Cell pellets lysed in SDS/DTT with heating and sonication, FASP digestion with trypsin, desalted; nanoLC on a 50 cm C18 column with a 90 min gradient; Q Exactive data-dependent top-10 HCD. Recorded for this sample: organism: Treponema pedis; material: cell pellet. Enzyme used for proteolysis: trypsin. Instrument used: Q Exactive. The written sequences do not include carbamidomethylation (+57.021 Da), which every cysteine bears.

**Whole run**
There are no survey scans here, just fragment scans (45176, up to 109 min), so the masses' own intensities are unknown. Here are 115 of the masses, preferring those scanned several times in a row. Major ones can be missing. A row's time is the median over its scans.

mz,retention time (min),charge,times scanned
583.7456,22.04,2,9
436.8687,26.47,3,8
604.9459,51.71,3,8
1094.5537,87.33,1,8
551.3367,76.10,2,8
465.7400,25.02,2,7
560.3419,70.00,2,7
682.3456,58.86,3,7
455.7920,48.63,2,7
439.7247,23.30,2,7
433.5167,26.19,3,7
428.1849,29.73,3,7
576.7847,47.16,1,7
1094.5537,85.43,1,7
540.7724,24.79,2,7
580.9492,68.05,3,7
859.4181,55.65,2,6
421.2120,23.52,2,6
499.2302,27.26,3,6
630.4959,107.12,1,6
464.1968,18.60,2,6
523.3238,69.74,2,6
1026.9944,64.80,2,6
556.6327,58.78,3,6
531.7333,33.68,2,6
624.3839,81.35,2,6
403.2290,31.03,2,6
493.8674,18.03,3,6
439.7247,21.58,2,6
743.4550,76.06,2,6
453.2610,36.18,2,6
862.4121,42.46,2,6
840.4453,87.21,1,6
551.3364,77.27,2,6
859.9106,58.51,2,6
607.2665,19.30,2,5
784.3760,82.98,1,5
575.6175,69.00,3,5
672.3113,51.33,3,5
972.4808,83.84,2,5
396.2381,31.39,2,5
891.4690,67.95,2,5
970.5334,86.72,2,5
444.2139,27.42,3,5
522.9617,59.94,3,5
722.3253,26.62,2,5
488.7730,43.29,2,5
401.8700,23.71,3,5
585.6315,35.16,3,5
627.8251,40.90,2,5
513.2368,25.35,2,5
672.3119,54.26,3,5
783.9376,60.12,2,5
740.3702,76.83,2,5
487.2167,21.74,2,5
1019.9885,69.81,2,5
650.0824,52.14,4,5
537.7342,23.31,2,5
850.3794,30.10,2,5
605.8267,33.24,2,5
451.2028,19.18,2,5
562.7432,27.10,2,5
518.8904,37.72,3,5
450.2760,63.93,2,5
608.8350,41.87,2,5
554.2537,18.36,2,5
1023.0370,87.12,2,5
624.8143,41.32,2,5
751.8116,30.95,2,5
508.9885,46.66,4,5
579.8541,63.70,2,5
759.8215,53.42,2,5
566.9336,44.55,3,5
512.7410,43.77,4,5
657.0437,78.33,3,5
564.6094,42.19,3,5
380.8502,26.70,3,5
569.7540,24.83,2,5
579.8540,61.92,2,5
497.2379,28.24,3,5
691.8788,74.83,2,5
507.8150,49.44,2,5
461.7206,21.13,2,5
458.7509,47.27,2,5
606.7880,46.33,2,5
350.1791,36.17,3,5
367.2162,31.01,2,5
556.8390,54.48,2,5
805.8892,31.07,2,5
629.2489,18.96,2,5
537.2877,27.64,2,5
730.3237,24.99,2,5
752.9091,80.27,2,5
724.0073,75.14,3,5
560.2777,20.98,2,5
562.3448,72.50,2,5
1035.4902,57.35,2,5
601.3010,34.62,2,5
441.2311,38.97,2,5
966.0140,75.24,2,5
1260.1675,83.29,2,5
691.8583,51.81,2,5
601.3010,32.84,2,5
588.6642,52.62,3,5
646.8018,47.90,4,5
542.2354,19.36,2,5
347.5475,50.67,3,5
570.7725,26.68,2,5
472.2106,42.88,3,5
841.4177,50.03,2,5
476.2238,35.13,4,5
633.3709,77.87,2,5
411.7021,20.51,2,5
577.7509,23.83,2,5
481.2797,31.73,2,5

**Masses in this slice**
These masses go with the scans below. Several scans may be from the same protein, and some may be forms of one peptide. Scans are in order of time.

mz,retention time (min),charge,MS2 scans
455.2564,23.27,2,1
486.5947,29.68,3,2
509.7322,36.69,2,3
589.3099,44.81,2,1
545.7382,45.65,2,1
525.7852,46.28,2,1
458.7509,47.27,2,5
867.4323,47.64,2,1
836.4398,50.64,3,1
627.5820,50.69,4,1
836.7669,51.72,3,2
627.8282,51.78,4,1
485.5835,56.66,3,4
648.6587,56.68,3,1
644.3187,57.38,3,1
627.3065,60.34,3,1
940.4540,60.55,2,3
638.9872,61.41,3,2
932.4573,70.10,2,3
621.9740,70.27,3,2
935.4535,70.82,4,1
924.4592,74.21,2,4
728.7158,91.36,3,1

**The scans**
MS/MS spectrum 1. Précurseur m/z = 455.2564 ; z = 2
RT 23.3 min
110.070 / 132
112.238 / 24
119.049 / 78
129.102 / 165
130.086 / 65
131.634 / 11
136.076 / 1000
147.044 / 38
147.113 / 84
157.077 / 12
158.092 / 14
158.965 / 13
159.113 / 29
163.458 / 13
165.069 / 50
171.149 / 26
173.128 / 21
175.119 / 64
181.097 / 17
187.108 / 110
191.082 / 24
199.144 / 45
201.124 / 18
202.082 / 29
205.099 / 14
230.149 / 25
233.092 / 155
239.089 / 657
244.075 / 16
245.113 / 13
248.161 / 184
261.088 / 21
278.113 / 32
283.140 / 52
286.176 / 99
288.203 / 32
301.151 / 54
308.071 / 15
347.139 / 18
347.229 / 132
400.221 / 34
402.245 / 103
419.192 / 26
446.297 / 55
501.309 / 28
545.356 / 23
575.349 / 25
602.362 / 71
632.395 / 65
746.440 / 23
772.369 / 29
Ion assignments: y1 +K 147.113, y2 +T 248.161, y3 +V 347.229, y4 +V 446.297, y6 +SV 632.395, y7 +N 746.440, b2 +YN 278.113, y1-H2O 129.102, y1-NH3 130.086, y2-H2O 230.149, b2-NH3 261.088, b3-H2O 347.139, int. SV-CO 159.113, int. VV-CO 171.149, int. VT-CO 173.128, int. SV 187.108, int. VV 199.144, int. VT 201.124, int. NS 202.082, int. NSV-H2O 283.140, int. SVV 286.176, int. NSV 301.151, int. NSVV 400.221, Imm-Y 136.076
Best candidate: YNSVVVTK (secure, 99%)
From: Small ribosomal subunit protein uS7 (rpsG, S6A1W2, Treponema pedis)

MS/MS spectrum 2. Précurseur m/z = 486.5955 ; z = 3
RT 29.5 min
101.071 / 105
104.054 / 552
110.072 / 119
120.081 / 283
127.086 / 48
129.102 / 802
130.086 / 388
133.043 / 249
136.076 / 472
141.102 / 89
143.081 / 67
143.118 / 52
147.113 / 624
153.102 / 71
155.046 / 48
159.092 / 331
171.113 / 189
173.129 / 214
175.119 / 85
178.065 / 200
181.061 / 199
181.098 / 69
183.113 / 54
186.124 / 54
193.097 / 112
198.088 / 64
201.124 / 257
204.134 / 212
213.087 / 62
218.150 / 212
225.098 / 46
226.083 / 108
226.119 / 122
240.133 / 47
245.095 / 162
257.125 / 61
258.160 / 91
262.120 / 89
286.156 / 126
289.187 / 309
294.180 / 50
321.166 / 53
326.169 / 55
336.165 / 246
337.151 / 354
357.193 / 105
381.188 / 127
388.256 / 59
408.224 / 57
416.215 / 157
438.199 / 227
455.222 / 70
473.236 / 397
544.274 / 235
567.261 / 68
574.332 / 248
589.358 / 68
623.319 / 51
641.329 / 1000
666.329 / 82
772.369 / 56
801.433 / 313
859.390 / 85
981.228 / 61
Ion assignments: no ion series assigned
Best candidate: unassigned

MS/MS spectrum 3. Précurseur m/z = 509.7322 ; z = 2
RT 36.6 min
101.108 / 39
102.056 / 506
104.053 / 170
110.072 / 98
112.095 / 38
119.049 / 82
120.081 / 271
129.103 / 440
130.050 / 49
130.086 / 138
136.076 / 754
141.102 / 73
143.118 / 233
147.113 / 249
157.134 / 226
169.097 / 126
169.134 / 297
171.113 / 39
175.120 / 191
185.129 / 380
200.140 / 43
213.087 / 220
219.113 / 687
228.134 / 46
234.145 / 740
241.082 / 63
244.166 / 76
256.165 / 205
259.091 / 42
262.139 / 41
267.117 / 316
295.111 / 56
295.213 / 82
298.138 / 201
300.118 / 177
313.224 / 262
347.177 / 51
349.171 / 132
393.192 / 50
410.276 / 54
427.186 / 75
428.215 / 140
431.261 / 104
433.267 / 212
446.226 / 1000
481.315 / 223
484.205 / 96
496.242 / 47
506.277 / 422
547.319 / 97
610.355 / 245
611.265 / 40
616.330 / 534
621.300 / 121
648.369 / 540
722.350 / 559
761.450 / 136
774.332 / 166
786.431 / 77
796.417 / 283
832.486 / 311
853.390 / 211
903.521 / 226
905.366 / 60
Ion assignments: y1 +K 147.113, y2 +D 262.139, y4 +SF 496.242, y5 +D 611.265, y6 +Y 774.332, y7 +M 905.366, y1-H2O 129.103, y1-NH3 130.086, Imm-K 101.108, Imm-M 104.053, Imm-F 120.081, Imm-Y 136.076
Best candidate: IMYDSFDK (probable, 90%)
From: Small ribosomal subunit protein uS7 (rpsG, S6A1W2, Treponema pedis)
Probably co-isolated: KAIPAEEGLGLPDSK [z=3] - b2 200.140, y2 234.145, b3 313.224, y3 349.171, b4 410.276, y4 446.226, b5 481.315, b6 610.355, y6 616.330, y8 786.431, b8 796.417

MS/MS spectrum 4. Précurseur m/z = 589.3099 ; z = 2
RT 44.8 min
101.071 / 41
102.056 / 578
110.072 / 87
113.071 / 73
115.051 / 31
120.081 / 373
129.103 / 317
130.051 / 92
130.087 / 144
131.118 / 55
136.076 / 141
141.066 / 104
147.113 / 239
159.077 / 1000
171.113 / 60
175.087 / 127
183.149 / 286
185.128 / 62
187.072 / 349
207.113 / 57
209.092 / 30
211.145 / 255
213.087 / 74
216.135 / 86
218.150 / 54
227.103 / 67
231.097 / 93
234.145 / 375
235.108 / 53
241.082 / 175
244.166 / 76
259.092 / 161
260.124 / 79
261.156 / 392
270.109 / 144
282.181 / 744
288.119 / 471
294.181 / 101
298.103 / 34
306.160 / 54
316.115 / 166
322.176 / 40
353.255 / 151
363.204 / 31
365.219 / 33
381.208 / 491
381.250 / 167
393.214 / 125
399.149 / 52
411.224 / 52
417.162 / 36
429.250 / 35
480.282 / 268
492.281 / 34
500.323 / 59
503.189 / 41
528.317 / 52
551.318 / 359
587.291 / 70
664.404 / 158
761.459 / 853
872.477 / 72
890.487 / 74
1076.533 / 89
Ion assignments: y1 +K 147.113, y2 +S 234.145, y4 +VF 480.282, y5 +A 551.318, y6 +L 664.404, y7 +P 761.459, b2 +TG 159.077, b3 +E 288.119, b4 +E 417.162, y1-H2O 129.103, y1-NH3 130.087, y2-H2O 216.135, y3-H2O 363.204, b2-H2O 141.066, b3-H2O 270.109, b4-H2O 399.149, a3 260.124, int. AV 171.113, int. PL-CO 183.149, int. LA 185.128, int. GE 187.072, int. FS-CO 207.113, int. EP-H2O 209.092, int. PL 211.145, int. EP 227.103, int. EE-CO 231.097, int. FS 235.108, int. EE-H2O 241.082, int. EE 259.092, int. PLA 282.181, int. GEE-H2O 298.103, int. GEE 316.115, int. PLAV 381.250, int. EPLA 411.224, int. PLAVF 528.317, Imm-E 102.056, Imm-F 120.081
Best candidate: TGEEPLAVFSK (secure, 99%)
From: Small ribosomal subunit protein uS7 (rpsG, S6A1W2, Treponema pedis)

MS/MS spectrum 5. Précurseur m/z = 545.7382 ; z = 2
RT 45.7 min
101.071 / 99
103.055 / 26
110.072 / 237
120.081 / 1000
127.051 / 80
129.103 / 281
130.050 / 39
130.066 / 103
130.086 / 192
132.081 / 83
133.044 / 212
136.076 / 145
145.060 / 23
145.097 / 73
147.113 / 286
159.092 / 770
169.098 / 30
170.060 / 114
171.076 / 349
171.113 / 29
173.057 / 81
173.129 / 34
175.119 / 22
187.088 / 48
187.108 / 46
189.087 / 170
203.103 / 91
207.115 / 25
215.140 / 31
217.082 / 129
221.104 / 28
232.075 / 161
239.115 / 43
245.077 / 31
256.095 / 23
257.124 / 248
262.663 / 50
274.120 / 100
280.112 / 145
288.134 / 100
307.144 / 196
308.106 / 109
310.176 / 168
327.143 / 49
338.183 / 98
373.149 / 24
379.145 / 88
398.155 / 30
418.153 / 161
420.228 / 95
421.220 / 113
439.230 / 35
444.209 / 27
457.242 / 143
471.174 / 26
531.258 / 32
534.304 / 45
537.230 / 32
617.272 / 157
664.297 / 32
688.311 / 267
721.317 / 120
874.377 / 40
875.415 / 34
Ion assignments: y1 +K 147.113, y2 +Y 310.176, y3 +F 457.242, y4 +C 617.272, y5 +A 688.311, y6 +W 874.377, b2 +TD 217.082, y1-H2O 129.103, y1-NH3 130.086, y3-H2O 439.230, a2 189.087, precursor-NH3++ 537.230, int. AC 232.075, int. CF-CO 280.112, int. CF 308.106, int. DWA 373.149, int. ACF 379.145, int. WAC 418.153, Imm-F 120.081, Imm-C(cam) 133.044, Imm-Y 136.076, Imm-W 159.092
Best candidate: TDWACFYK (secure, 99%)
From: protein-glutamate O-methyltransferase (cheR, S6A8K1, Treponema pedis)

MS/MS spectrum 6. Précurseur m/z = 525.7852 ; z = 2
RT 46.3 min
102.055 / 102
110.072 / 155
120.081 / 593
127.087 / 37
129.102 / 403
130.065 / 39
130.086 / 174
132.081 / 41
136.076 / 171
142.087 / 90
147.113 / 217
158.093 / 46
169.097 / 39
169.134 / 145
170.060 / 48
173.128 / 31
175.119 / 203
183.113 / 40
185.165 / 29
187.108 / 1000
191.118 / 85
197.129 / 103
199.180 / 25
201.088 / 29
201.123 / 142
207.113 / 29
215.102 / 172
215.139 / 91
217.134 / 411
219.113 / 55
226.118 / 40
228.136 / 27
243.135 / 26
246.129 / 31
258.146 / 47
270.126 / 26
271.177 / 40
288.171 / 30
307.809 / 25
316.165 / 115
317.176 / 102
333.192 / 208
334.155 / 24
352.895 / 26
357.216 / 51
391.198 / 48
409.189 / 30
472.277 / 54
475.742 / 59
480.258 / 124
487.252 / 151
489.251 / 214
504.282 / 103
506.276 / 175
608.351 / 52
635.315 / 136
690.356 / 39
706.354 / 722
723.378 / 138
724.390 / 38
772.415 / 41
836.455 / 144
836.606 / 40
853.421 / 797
Ion assignments: y1 +K 147.113, y2 +W 333.192, y3 +F 480.258, y4 +K 608.351, y5 +D 723.378, y6 +I 836.455, b2 +DV 215.102, y1-H2O 129.102, y1-NH3 130.086, y2-NH3 316.165, y5-NH3 706.354, a2 187.108, int. FW 334.155, int. DKF 391.198, int. IDKF 504.282, Imm-F 120.081
Best candidate: DVIDKFWK (secure, 99%)
From: protein-glutamate O-methyltransferase (cheR, S6A8K1, Treponema pedis)

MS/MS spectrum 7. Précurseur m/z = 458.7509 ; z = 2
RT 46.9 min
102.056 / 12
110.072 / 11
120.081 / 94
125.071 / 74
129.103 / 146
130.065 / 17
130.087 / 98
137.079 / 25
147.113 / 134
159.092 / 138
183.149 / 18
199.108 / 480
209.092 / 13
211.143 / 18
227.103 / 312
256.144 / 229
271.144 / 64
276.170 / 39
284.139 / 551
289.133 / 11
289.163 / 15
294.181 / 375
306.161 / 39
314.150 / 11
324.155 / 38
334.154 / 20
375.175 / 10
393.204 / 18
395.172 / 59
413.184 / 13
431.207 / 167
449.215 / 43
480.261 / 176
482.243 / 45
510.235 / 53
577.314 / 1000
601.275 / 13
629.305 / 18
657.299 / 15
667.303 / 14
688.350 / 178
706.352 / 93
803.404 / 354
Ion assignments: y1 +K 147.113, y2 +F 294.181, y3 +W 480.261, y4 +P 577.314, y4++ 289.163, y5 +E 706.352, y6 +P 803.404, b2 +IP 211.143, y1-H2O 129.103, y1-NH3 130.087, y2-H2O 276.170, y5-H2O 688.350, y6-H2O++ 393.204, a2 183.149, int. PE-CO 199.108, int. PE-H2O 209.092, int. PE 227.103, int. PW-CO 256.144, int. PW 284.139, int. WF-CO 306.161, int. PEP 324.155, int. WF 334.154, int. EPW-H2O 395.172, int. EPW 413.184, int. PWF 431.207, int. PEPW 510.235, int. PEPWF 657.299, Imm-E 102.056, Imm-F 120.081, Imm-W 159.092
Best candidate: IPEPWFK (secure, 99%)
From: Glycine reductase complex protein GrdC (grdC, S6A7X5, Treponema pedis)

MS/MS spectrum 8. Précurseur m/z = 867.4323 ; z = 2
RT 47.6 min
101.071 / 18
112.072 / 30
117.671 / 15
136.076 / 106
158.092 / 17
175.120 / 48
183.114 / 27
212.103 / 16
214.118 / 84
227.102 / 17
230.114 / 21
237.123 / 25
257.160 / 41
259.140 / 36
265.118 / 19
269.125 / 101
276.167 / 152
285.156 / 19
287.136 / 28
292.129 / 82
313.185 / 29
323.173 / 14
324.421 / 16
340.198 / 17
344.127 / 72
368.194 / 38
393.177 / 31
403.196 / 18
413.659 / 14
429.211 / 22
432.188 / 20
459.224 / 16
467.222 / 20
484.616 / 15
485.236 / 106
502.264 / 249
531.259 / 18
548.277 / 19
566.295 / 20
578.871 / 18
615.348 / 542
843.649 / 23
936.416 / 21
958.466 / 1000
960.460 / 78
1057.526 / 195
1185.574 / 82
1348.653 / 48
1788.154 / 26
Ion assignments: y1 +R 175.120, y2 +T 276.167, y4 +PE 502.264, y5 +I 615.348, y8 +PMD 958.466, y9 +V 1057.526, y10 +Q 1185.574, y11 +Y 1348.653, b3 +VGG 214.118, b4 +A 285.156, y1-NH3 158.092, y2-NH3 259.140, y4-NH3 485.236, b5-H2O 368.194, b6-H2O 531.259, a4 257.160, int. GAT-H2O 212.103, int. PE 227.102, int. GAT 230.114, int. TY-CO 237.123, int. TY 265.118, int. GGAT 287.136, int. YQ 292.129, int. PMD 344.127, int. TYQ 393.177, Imm-Q 101.071, Imm-Y 136.076
Best candidate: VGGATYQVPMDIPETR (secure, 99%)
From: Small ribosomal subunit protein uS7 (rpsG, S6A1W2, Treponema pedis)

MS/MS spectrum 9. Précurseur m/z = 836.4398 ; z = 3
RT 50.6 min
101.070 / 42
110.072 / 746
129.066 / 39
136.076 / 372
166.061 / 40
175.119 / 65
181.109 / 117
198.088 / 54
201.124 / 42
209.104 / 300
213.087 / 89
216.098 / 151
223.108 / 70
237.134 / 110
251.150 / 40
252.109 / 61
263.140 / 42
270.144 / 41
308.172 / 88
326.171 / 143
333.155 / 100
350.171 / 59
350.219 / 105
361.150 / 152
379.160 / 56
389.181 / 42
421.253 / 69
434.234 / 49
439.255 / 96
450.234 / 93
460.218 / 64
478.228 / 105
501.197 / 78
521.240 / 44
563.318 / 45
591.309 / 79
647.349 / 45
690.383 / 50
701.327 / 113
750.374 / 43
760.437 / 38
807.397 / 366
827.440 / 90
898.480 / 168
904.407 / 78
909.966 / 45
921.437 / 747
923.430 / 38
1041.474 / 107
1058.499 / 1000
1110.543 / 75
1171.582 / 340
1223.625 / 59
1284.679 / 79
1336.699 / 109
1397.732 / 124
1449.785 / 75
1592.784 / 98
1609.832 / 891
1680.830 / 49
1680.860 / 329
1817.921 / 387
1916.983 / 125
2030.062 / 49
Ion assignments: y1 +R 175.119, y4 +TGT 434.234, y7 +STQ 750.374, y8 +G 807.397, y9 +N 921.437, y10 +H 1058.499, y11 +L 1171.582, y12 +L 1284.679, y13 +L 1397.732, y15 +PD 1609.832, y16 +A 1680.860, y17 +H 1817.921, y18 +V 1916.983, y19 +L 2030.062, b2 +GA 129.066, b3 +S 216.098, b4 +Y 379.160, b5 +V 478.228, b6 +L 591.309, b7 +V 690.383, b8 +H 827.440, b9 +A 898.480, b11 +PD 1110.543, b12 +L 1223.625, b13 +L 1336.699, b14 +L 1449.785, y9-NH3 904.407, y10-NH3 1041.474, y10-NH3++ 521.240, y15-NH3 1592.784, b3-H2O 198.088, b4-H2O 361.150, b5-H2O 460.218, a2 101.070, a5 450.234, a6 563.318, int. HA-CO 181.109, int. HA 209.104, int. PD 213.087, int. VH 237.134, int. LH 251.150, int. HN 252.109, int. YV 263.140, int. VHA 308.172, int. PDL 326.171, int. SYV 350.171, int. LVH 350.219, int. LVHA 421.253, int. PDLL 439.255, Imm-H 110.072, Imm-Y 136.076
Best candidate: GASYVLVHAPDLLLHNGSTQTGTR (secure, 99%)
From: Glycine reductase complex protein GrdC (grdC, S6A7X5, Treponema pedis)

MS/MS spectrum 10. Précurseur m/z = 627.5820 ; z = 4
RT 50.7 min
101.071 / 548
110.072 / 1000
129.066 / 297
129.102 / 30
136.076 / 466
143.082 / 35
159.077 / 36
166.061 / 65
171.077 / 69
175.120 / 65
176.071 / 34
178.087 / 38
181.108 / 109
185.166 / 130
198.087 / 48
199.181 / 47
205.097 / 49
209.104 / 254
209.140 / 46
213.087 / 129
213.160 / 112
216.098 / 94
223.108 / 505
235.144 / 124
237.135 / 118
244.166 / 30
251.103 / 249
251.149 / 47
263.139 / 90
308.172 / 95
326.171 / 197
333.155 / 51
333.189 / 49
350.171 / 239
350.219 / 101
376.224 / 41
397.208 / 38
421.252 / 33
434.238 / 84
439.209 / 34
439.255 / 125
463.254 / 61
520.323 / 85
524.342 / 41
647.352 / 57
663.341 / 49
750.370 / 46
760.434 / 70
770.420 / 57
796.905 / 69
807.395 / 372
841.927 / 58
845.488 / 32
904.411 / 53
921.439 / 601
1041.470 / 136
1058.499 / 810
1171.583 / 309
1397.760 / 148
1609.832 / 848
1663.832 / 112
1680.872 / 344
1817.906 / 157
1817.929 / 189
The same neutral mass as scan 9, in a different charge state and at about the same time. The peaks in common include scan 9's y8, y9, y10, y11, y13, y15, y16 and y17.
Ion assignments: y1 +R 175.120, y3 +GT 333.189, y4 +T 434.238, y6 +TQ 663.341, y7 +S 750.370, y8 +G 807.395, y9 +N 921.439, y10 +H 1058.499, y11 +L 1171.583, y13 +LL 1397.760, y15 +PD 1609.832, y16 +A 1680.872, y17 +H 1817.929, b2 +GA 129.066, b3 +S 216.098, y9-NH3 904.411, y10-NH3 1041.470, y15-NH3++ 796.905, y16-NH3 1663.832, b3-H2O 198.087, a2 101.071, int. AS 159.077, int. HA-CO 181.108, int. VL-CO 185.166, int. HA 209.104, int. VH-CO 209.140, int. PD 213.087, int. VL 213.160, int. SY-CO 223.108, int. YV-CO 235.144, int. VH 237.135, int. SY 251.103, int. LH 251.149, int. YV 263.139, int. VHA 308.172, int. PDL 326.171, int. SYV 350.171, int. LVH 350.219, int. YVL 376.224, int. APDL 397.208, int. PDLL 439.255, int. SYVL 463.254, Imm-H 110.072, Imm-Y 136.076
Best candidate: GASYVLVHAPDLLLHNGSTQTGTR (secure, 99%)
From: Glycine reductase complex protein GrdC (grdC, S6A7X5, Treponema pedis)

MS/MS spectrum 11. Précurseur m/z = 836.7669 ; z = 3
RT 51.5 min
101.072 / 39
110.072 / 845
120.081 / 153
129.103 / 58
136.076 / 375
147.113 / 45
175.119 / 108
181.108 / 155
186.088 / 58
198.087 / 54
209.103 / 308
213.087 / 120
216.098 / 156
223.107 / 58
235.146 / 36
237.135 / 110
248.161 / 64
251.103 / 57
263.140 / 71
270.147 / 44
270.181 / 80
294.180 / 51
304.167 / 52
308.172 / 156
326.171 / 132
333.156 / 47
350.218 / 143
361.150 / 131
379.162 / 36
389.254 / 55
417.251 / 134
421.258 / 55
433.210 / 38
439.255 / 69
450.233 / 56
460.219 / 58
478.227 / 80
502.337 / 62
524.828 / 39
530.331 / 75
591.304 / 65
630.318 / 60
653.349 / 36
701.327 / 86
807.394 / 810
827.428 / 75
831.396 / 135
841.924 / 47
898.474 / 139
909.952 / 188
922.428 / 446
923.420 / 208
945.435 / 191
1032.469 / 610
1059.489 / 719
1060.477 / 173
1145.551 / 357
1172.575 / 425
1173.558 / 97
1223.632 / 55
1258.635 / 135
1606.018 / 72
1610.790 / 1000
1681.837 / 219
Relative to scan 10, the neutral mass is about 0.98 Da heavier. Shared peaks include that scan's b3, y1 and y8. Moved by the same mass: scan 10's y9 to 922.428, y10 to 1059.489, y11 to 1172.575, y15 to 1610.790, y16 to 1681.837.
Ion assignments: y1 +R 175.119, y8 807.394, y9 +N(+0.98) 922.428, y10 +H 1059.489, y11 +L 1172.575, y15 1610.790, y16 +A 1681.837, y17++ +H 909.952, b3 +GAS 216.098, b4 +Y 379.162, b5 +V 478.227, b6 +L 591.304, b8 +VH 827.428, b9 +A 898.474, b12 +PDL 1223.632, b3-H2O 198.087, b4-H2O 361.150, b5-H2O 460.219, a2 101.072, a5 450.233, int. HA-CO 181.108, int. HA 209.103, int. PD 213.087, int. SY-CO 223.107, int. VH 237.135, int. SY 251.103, int. YV 263.140, int. VHA 308.172, int. PDL 326.171, int. LVH 350.218, int. PDLL 439.255, Imm-H 110.072, Imm-Y 136.076
Best candidate: GASYVLVHAPDLLLHN(+0.98)GSTQTGTR (secure, 99%)
From: Glycine reductase complex protein GrdC (grdC, S6A7X5, Treponema pedis)

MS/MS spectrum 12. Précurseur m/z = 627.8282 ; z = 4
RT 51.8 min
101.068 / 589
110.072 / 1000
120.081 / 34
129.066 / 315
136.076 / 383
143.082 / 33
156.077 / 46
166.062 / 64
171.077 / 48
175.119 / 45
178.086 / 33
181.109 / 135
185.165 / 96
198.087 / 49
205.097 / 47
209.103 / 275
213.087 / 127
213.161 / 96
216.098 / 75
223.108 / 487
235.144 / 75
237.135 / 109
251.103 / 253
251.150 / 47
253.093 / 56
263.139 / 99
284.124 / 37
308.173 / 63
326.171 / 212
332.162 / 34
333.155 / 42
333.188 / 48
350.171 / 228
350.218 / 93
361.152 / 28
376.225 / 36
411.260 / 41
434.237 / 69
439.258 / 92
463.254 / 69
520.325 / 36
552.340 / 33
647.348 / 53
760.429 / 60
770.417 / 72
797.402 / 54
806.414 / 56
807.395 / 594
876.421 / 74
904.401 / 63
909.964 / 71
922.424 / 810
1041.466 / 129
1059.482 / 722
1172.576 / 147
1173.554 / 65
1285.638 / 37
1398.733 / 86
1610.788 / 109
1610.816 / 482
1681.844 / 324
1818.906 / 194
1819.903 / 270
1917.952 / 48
Same neutral mass as scan 11, at another charge and at about the same time. The peaks in common include scan 11's y1, y8, y9, y10, y11, y15, y16 and y17++.
Ion assignments: y1 +R 175.119, y3 +GT 333.188, y4 +T 434.237, y8 807.395, y9 +N(+0.98) 922.424, y10 +H 1059.482, y11 +L 1172.576, y12 +L 1285.638, y13 +L 1398.733, y15 +PD 1610.816, y16 +A 1681.844, y17 +H 1818.906, y17++ 909.964, b2 +GA 129.066, b3 +S 216.098, y9-H2O 904.401, y10-H2O 1041.466, y15-NH3++ 797.402, b3-H2O 198.087, b4-H2O 361.152, int. HA-CO 181.109, int. VL-CO 185.165, int. HA 209.103, int. PD 213.087, int. VL 213.161, int. SY-CO 223.108, int. YV-CO 235.144, int. VH 237.135, int. SY 251.103, int. LH 251.150, int. HN(+0.98) 253.093, int. YV 263.139, int. APD 284.124, int. VHA 308.173, int. PDL 326.171, int. SYV-H2O 332.162, int. SYV 350.171, int. LVH 350.218, int. YVL 376.225, int. PDLL 439.258, int. SYVL 463.254, int. PDLLL 552.340, Imm-H 110.072, Imm-Y 136.076, y17 isotope 1819.903
Best candidate: GASYVLVHAPDLLLHN(+0.98)GSTQTGTR (secure, 99%)
From: Glycine reductase complex protein GrdC (grdC, S6A7X5, Treponema pedis)

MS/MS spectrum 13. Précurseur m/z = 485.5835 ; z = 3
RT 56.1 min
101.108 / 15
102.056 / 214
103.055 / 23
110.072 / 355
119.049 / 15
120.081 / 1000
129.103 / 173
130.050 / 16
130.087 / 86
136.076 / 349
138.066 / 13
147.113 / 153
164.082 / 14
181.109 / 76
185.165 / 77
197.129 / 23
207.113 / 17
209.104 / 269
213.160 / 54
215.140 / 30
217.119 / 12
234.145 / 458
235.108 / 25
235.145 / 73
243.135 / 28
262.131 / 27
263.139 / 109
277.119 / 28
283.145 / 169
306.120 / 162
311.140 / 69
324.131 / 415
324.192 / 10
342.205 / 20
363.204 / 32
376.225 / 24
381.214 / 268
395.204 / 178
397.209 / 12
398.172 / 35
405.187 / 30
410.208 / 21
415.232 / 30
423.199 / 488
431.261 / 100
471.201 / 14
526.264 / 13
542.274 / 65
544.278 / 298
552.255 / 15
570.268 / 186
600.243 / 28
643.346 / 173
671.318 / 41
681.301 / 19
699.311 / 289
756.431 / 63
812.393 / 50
Ion assignments: y1 +K 147.113, y2 +S 234.145, y3 +F 381.214, y4 +Y 544.278, y5 +V 643.346, y6 +L 756.431, b2 +HA 209.104, b3 +D 324.131, b4 +V 423.199, b5 +F 570.268, b6 +E 699.311, b7 +L 812.393, y1-H2O 129.103, y1-NH3 130.087, y2-NH3 217.119, y3-H2O 363.204, y4-H2O 526.264, b3-H2O 306.120, b4-H2O 405.187, b5-H2O 552.255, b6-H2O 681.301, a2 181.109, a4 395.204, a5 542.274, a6 671.318, int. LV-CO 185.165, int. FS-CO 207.113, int. LV 213.160, int. EL-CO 215.140, int. FS 235.108, int. VY-CO 235.145, int. EL 243.135, int. VY 263.139, int. FE 277.119, int. YF-CO 283.145, int. YF 311.140, int. ELV-H2O 324.192, int. ELV 342.205, int. LVY 376.225, int. YFS 398.172, int. VYF 410.208, Imm-K 101.108, Imm-E 102.056, Imm-H 110.072, Imm-F 120.081, Imm-Y 136.076
Best candidate: HADVFELVYFSK (secure, 99%)
From: Glycine reductase complex protein GrdC (grdC, S6A7X5, Treponema pedis)

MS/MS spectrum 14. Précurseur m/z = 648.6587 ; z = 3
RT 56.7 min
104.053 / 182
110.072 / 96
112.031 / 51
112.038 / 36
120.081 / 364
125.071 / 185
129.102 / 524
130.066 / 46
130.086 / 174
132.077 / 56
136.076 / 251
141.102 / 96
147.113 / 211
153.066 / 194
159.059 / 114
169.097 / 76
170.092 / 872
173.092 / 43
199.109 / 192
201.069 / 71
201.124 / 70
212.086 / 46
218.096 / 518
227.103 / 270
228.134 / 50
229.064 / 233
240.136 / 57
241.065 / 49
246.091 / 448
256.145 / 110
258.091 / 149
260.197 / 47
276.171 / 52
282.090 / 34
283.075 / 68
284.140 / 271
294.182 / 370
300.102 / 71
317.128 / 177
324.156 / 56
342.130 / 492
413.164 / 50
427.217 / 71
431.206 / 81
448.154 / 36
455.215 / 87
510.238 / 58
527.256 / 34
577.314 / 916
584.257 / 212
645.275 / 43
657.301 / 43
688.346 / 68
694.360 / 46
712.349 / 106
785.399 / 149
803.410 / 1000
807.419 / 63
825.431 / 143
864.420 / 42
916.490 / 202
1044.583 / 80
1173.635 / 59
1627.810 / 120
Against scan 7, this peptide measures about 1027.47 Da heavier. Recurring here: that scan's y1, y2, y4 and y6.
Ion assignments: y1 +K 147.113, y2 +F 294.182, y4 +PW 577.314, y6 +PE 803.410, y7 +I 916.490, y8 +K 1044.583, y9 +E 1173.635, b2 +NM 246.091, b3 +A 317.128, y1-H2O 129.102, y1-NH3 130.086, y2-H2O 276.171, y5-H2O 688.346, y6-H2O 785.399, b2-NH3 229.064, b3-NH3 300.102, a2 218.096, int. AP-CO 141.102, int. AP 169.097, int. PE-CO 199.109, int. PE 227.103, int. PW-CO 256.145, int. PW 284.140, int. PEP 324.156, int. PED 342.130, int. APED 413.164, int. PWF 431.206, int. PEDL 455.215, int. PEPW 510.238, int. PEDLE 584.257, int. PEPWF 657.301, int. PEDLEK 712.349, Imm-M 104.053, Imm-F 120.081
Best candidate: NMAPEDLEKIPEPWFK (secure, 99%)
From: Glycine reductase complex protein GrdC (grdC, S6A7X5, Treponema pedis)

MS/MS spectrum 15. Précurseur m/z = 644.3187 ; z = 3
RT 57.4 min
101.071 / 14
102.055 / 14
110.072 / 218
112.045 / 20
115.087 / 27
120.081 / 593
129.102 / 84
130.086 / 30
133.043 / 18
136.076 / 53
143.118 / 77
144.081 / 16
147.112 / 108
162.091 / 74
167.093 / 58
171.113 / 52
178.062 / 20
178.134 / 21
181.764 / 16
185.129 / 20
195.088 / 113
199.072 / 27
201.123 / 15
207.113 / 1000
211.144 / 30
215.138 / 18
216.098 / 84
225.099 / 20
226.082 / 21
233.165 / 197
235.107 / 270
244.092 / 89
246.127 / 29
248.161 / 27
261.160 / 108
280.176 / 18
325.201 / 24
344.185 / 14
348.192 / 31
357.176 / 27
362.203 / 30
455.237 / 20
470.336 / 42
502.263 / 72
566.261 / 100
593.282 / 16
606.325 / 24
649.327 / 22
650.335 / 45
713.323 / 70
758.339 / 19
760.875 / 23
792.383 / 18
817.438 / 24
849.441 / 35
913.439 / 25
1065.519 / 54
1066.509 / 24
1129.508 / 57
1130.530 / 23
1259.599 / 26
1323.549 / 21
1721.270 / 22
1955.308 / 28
Ion assignments: y1 +K 147.112, y2 +T 248.161, y3 +N 362.203, y5 +GM(+15.99) 566.261, y6 +F 713.323, y8 +SL 913.439, y10 +SE 1129.508, y14++ 792.383, b2 +SF 235.107, b3 +L 348.192, y1-H2O 129.102, y1-NH3 130.086, y5-CH4SO 502.263, y6-CH4SO 649.327, y8-CH4SO 849.441, y10-CH4SO 1065.519, y12-CH4SO 1259.599, a2 207.113, int. IG-CO 143.118, int. GH-CO 167.093, int. IG 171.113, int. GH 195.088, int. SL 201.123, int. NT 216.098, int. HS 225.099, int. FL-CO 233.165, int. FL 261.160, int. FIGH 455.237, Imm-E 102.055, Imm-H 110.072, Imm-F 120.081
Best candidate: SFLFIGHSESLFGM(+15.99)NTK (secure, 99%)
From: protein-glutamate O-methyltransferase (cheR, S6A8K1, Treponema pedis)

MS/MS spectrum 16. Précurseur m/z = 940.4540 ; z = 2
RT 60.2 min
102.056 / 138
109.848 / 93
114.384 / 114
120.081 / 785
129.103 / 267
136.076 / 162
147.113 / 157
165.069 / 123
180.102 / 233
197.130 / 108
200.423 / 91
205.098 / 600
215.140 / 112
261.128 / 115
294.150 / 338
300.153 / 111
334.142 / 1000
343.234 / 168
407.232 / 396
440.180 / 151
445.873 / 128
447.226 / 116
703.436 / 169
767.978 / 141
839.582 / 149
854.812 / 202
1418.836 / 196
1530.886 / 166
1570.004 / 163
Ion assignments: y1 +K 147.113, y2 +M(+15.99) 294.150, y3 +L 407.232, b2 +FG 205.098, b3 +E 334.142, b4 +I 447.226, y1-H2O 129.103, y3-CH4SO 343.234, int. IM(+15.99) 261.128, int. EFY 440.180, Imm-E 102.056, Imm-F 120.081, Imm-Y 136.076
Best candidate: FGEIM(+15.99)QQAEFYILM(+15.99)K (probable, 90%)
From: Glycine reductase complex protein GrdC (grdC, S6A7X5, Treponema pedis)

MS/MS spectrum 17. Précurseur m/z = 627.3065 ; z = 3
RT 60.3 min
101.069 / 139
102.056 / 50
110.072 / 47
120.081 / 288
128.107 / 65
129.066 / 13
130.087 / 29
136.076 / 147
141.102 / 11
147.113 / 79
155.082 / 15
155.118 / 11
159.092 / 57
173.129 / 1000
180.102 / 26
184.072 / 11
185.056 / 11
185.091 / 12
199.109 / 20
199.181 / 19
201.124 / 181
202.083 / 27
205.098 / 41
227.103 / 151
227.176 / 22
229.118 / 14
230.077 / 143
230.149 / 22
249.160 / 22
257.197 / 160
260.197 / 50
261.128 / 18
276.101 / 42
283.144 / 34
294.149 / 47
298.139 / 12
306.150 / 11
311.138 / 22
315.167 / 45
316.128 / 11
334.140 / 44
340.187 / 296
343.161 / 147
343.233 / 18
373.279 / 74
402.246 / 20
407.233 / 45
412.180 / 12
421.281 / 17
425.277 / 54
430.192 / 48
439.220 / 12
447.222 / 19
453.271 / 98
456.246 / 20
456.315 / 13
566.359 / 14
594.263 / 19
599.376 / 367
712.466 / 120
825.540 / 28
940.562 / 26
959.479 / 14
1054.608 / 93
Same neutral mass as scan 16, at another charge and at about the same time. The peaks in common include scan 16's b2, b3, b4, y1, y2 and y3.
Ion assignments: y1 +K 147.113, y2 +M(+15.99) 294.149, y3 +L 407.233, y7 959.479, b2 +FG 205.098, b3 +E 334.140, b4 +I 447.222, b5 +M(+15.99) 594.263, y1-NH3 130.087, y2-CH4SO 230.149, y3-CH4SO 343.233, y4-CH4SO 456.315, b3-H2O 316.128, a3 306.150, Imm-E 102.056, Imm-F 120.081, Imm-Y 136.076
Best candidate: FGEIM(+15.99)QQAEFYILM(+15.99)K (secure, 99%)
From: Glycine reductase complex protein GrdC (grdC, S6A7X5, Treponema pedis)
Probably co-isolated: TVNDILPELLK [z=2] - b2 201.124, y2 260.197, b3 315.167, y3 373.279, b4 430.192, y5 599.376, y6 712.466, y7 825.540, y9 1054.608

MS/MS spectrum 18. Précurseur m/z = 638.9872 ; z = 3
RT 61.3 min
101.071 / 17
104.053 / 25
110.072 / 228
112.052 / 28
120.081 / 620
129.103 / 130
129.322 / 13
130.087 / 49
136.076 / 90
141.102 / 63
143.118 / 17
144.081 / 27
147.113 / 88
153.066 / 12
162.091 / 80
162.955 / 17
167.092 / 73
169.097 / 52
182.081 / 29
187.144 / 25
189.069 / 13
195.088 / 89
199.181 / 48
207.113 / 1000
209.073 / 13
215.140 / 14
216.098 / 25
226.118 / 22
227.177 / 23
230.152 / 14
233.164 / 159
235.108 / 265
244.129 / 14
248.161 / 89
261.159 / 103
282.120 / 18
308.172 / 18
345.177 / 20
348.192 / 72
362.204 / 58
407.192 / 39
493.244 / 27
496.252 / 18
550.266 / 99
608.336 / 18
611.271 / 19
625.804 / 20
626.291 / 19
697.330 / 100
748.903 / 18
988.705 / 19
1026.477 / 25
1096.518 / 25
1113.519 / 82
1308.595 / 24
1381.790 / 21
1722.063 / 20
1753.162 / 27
Against scan 15, the neutral mass is about 15.99 Da lighter. Shared peaks include scan 15's b2, b3, y1, y2 and y3. Moved by the same mass: scan 15's y5 to 550.266, y6 to 697.330, y10 to 1113.519.
Ion assignments: y1 +K 147.113, y2 +T 248.161, y3 +N 362.204, y4 +M 493.244, y5 +G 550.266, y6 +F 697.330, y10 1113.519, y11++ +H 625.804, b2 +SF 235.108, b3 +L 348.192, b5 +FI 608.336, y1-H2O 129.103, y1-NH3 130.087, y2-H2O 230.152, y3-NH3 345.177, a2 207.113, int. GH-CO 167.092, int. GM 189.069, int. GH 195.088, int. NT 216.098, int. FL-CO 233.164, int. FL 261.159, int. GHS 282.120, int. IGH 308.172, Imm-M 104.053, Imm-H 110.072, Imm-F 120.081
Best candidate: SFLFIGHSESLFGMNTK (secure, 99%)
From: protein-glutamate O-methyltransferase (cheR, S6A8K1, Treponema pedis)

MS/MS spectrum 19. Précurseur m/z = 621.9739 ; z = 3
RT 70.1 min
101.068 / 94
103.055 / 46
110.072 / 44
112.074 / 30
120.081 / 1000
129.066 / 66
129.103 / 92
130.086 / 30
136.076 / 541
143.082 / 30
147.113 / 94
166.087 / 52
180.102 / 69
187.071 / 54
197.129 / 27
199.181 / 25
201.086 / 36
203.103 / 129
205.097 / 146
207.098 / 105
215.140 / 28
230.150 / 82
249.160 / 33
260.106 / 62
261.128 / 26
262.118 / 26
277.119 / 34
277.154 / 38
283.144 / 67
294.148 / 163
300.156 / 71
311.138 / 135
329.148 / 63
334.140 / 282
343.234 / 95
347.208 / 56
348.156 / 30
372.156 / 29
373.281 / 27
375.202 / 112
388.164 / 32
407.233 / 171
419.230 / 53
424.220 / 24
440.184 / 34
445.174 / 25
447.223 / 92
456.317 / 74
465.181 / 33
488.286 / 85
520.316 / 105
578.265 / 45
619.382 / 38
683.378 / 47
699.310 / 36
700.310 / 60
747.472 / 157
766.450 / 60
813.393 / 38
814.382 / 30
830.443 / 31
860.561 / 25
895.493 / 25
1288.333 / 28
Relative to scan 16, the neutral mass is about 15.99 Da lighter. Recurring here: that scan's b2, b3, b4, y1, y2 and y3.
Ion assignments: y1 +K 147.113, y2 +M(+15.99) 294.148, y3 +L 407.233, y4 +I 520.316, y5 +Y 683.378, y6 +F 830.443, b2 +FG 205.097, b3 +E 334.140, b4 +I 447.223, b5 +M 578.265, y1-H2O 129.103, y1-NH3 130.086, y2-CH4SO 230.150, y2-NH3 277.119, y3-CH4SO 343.234, y4-CH4SO 456.317, y5-CH4SO 619.382, y6-CH4SO 766.450, y7-CH4SO 895.493, a4 419.230, int. GE 187.071, int. AE 201.086, int. YI-CO 249.160, int. MQ 260.106, int. LM(+15.99) 261.128, int. YI 277.154, int. FY-CO 283.144, int. GEI 300.156, int. FY 311.138, int. QAE 329.148, int. AEF 348.156, int. MQQ 388.164, int. FYI 424.220, int. EFY 440.184, Imm-F 120.081, Imm-Y 136.076
Best candidate: FGEIMQQAEFYILM(+15.99)K (secure, 99%)
From: Glycine reductase complex protein GrdC (grdC, S6A7X5, Treponema pedis)

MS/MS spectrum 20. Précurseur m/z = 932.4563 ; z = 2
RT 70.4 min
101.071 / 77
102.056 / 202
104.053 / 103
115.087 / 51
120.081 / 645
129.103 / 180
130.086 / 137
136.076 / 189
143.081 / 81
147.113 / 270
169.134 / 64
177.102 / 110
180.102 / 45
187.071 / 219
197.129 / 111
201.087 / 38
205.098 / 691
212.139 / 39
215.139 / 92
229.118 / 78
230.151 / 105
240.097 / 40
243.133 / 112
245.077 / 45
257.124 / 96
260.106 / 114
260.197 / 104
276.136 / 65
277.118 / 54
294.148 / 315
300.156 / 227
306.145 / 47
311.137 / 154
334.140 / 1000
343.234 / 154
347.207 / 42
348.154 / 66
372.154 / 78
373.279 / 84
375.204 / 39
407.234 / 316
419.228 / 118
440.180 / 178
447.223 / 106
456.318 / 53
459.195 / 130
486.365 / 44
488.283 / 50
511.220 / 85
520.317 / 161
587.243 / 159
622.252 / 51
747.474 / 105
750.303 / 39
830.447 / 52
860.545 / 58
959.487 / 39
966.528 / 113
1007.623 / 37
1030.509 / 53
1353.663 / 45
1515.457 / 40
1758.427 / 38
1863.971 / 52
Same neutral mass as scan 19, in a different charge state and at about the same time. Shared peaks include scan 19's b2, b3, b4, y1, y2, y3, y4 and y6.
Ion assignments: y1 +K 147.113, y2 +M(+15.99) 294.148, y3 +L 407.234, y4 +I 520.317, y6 +FY 830.447, y7 +E 959.487, b2 +FG 205.098, b3 +E 334.140, b4 +I 447.223, y1-H2O 129.103, y1-NH3 130.086, y2-CH4SO 230.151, y2-H2O 276.136, y2-NH3 277.118, y3-CH4SO 343.234, y4-CH4SO 456.318, y8-CH4SO 966.528, a2 177.102, a3 306.145, a4 419.228, int. GE 187.071, int. AE 201.087, int. EI-CO 215.139, int. EI 243.133, int. QQ 257.124, int. MQ 260.106, int. GEI 300.156, int. FY 311.137, int. AEF 348.154, int. EFY 440.180, int. AEFY 511.220, Imm-Q 101.071, Imm-E 102.056, Imm-M 104.053, Imm-F 120.081, Imm-Y 136.076
Best candidate: FGEIMQQAEFYILM(+15.99)K (secure, 99%)
From: Glycine reductase complex protein GrdC (grdC, S6A7X5, Treponema pedis)
Probably co-isolated: AAIDENDQFLGGFIIIK [z=2] - b2 143.081, y2 260.197, y3 373.279, y4 486.365, y7 747.474, y9 1007.623

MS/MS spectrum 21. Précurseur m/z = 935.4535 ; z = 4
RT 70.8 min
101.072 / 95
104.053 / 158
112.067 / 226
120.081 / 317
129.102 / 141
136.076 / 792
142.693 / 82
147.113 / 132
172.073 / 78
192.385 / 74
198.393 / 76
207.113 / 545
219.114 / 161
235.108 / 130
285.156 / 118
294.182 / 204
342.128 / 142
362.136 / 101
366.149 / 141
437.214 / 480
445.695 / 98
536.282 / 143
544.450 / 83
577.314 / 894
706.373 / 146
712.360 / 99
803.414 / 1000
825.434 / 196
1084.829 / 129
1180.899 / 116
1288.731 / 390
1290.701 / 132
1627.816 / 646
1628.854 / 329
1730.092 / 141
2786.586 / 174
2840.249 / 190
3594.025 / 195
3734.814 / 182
Ion assignments: y1 +K 147.113, y2 +F 294.182, y4 +PW 577.314, y6 +PE 803.414, b2 +SF 235.108, y1-H2O 129.102, a2 207.113, int. GN 172.073, int. AVN 285.156, int. PED 342.128, int. PPNQ 437.214, int. PPNQV 536.282, Imm-Q 101.072, Imm-M 104.053, Imm-F 120.081, Imm-Y 136.076
Best candidate: SFEDAVNYPPNQVYIGNMAPEDLEKIPEPWFK isolated at M+1 (uncertain, 55%)
From: Glycine reductase complex protein GrdC (grdC, S6A7X5, Treponema pedis), if the peptide is right

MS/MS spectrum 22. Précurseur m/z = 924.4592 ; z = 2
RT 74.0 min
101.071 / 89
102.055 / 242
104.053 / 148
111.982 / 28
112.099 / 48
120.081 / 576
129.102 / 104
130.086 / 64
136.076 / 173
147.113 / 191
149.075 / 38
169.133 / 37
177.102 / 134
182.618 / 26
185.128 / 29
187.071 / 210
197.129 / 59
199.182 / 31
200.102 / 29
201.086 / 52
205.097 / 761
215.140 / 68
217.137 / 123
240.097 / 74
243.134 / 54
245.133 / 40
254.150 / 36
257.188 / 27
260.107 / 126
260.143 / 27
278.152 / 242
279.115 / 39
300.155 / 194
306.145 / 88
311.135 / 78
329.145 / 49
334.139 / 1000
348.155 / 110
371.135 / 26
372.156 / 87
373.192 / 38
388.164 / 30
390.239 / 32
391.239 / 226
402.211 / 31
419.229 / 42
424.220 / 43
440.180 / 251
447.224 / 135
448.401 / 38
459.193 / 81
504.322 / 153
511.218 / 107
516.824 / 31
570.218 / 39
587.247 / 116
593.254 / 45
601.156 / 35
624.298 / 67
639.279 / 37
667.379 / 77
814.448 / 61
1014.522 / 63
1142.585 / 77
Compared with scan 20, the neutral mass is about 15.99 Da lighter. Shared peaks include scan 20's b2, b3, b4 and y1. Moved by the same mass: that scan's y2 to 278.152, y3 to 391.239, y4 to 504.322, y6 to 814.448.
Ion assignments: y1 +K 147.113, y2 +M 278.152, y3 +L 391.239, y4 +I 504.322, y5 +Y 667.379, y6 +F 814.448, y8 +AE 1014.522, y9 +Q 1142.585, b2 +FG 205.097, b3 +E 334.139, b4 +I 447.224, y1-H2O 129.102, y1-NH3 130.086, y2-H2O 260.143, a2 177.102, a3 306.145, a4 419.229, int. GE 187.071, int. QA 200.102, int. AE 201.086, int. EI-CO 215.140, int. IM-CO 217.137, int. EI 243.134, int. IM 245.133, int. MQ 260.107, int. GEI 300.155, int. QAE-H2O 311.135, int. QAE 329.145, int. AEF 348.155, int. IMQ 373.192, int. MQQ 388.164, int. YIL 390.239, int. FYI 424.220, int. EFY 440.180, int. AEFY 511.218, Imm-Q 101.071, Imm-E 102.055, Imm-M 104.053, Imm-F 120.081, Imm-Y 136.076
Best candidate: FGEIMQQAEFYILMK (secure, 99%)
From: Glycine reductase complex protein GrdC (grdC, S6A7X5, Treponema pedis)

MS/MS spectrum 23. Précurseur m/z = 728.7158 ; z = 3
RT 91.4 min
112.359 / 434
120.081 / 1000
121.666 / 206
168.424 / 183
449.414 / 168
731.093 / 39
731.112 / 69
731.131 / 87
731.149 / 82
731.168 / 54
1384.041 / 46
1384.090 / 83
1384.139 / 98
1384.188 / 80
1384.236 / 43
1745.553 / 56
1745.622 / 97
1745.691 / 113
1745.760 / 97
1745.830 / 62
Ion assignments: no ion series assigned
Best candidate: none found

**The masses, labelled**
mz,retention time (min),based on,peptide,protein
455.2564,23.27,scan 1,YNSVVVTK,rpsG
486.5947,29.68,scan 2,unknown,-
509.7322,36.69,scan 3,IMYDSFDK,rpsG
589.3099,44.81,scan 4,TGEEPLAVFSK,rpsG
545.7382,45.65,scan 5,TDWACFYK,cheR
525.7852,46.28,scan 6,DVIDKFWK,cheR
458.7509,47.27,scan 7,IPEPWFK,grdC
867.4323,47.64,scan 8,VGGATYQVPMDIPETR,rpsG
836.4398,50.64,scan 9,GASYVLVHAPDLLLHNGSTQTGTR,grdC
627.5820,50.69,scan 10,GASYVLVHAPDLLLHNGSTQTGTR,grdC
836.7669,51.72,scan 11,GASYVLVHAPDLLLHN(+0.98)GSTQTGTR,grdC
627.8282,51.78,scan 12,GASYVLVHAPDLLLHN(+0.98)GSTQTGTR,grdC
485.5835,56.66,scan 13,HADVFELVYFSK,grdC
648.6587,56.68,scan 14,NMAPEDLEKIPEPWFK,grdC
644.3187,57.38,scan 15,SFLFIGHSESLFGM(+15.99)NTK,cheR
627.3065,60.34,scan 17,FGEIM(+15.99)QQAEFYILM(+15.99)K,grdC
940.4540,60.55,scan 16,FGEIM(+15.99)QQAEFYILM(+15.99)K,grdC
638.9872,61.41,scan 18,SFLFIGHSESLFGMNTK,cheR
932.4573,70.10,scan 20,FGEIMQQAEFYILM(+15.99)K,grdC
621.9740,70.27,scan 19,FGEIMQQAEFYILM(+15.99)K,grdC
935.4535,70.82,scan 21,SFEDAVNYPPNQVYIGNMAPEDLEKIPEPWFK isolated at M+1 (uncertain),"grdC, if the peptide is right"
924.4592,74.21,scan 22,FGEIMQQAEFYILMK,grdC
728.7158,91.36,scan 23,unknown,-

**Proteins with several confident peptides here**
- Scans 1, 3, 4 and 8: 4 peptides of Small ribosomal subunit protein uS7 (rpsG, S6A1W2, Treponema pedis). These scans cover residues 18-25, 42-49, 54-64 and 80-95 of its 156 residues.
- Scans 5, 6, 15 and 18: 3 peptides of protein-glutamate O-methyltransferase (cheR, S6A8K1, Treponema pedis). These scans cover residues 226-233, 239-255 and 261-268 of its 271 residues.
- Scans 7, 9, 10, 11, 12, 13, 14, 16, 17, 19, 20 and 22: 5 peptides of Glycine reductase complex protein GrdC (grdC, S6A7X5, Treponema pedis). These scans cover residues 8-31, 65-80 and 91-117 of its 512 residues. Scan 21 may belong here too.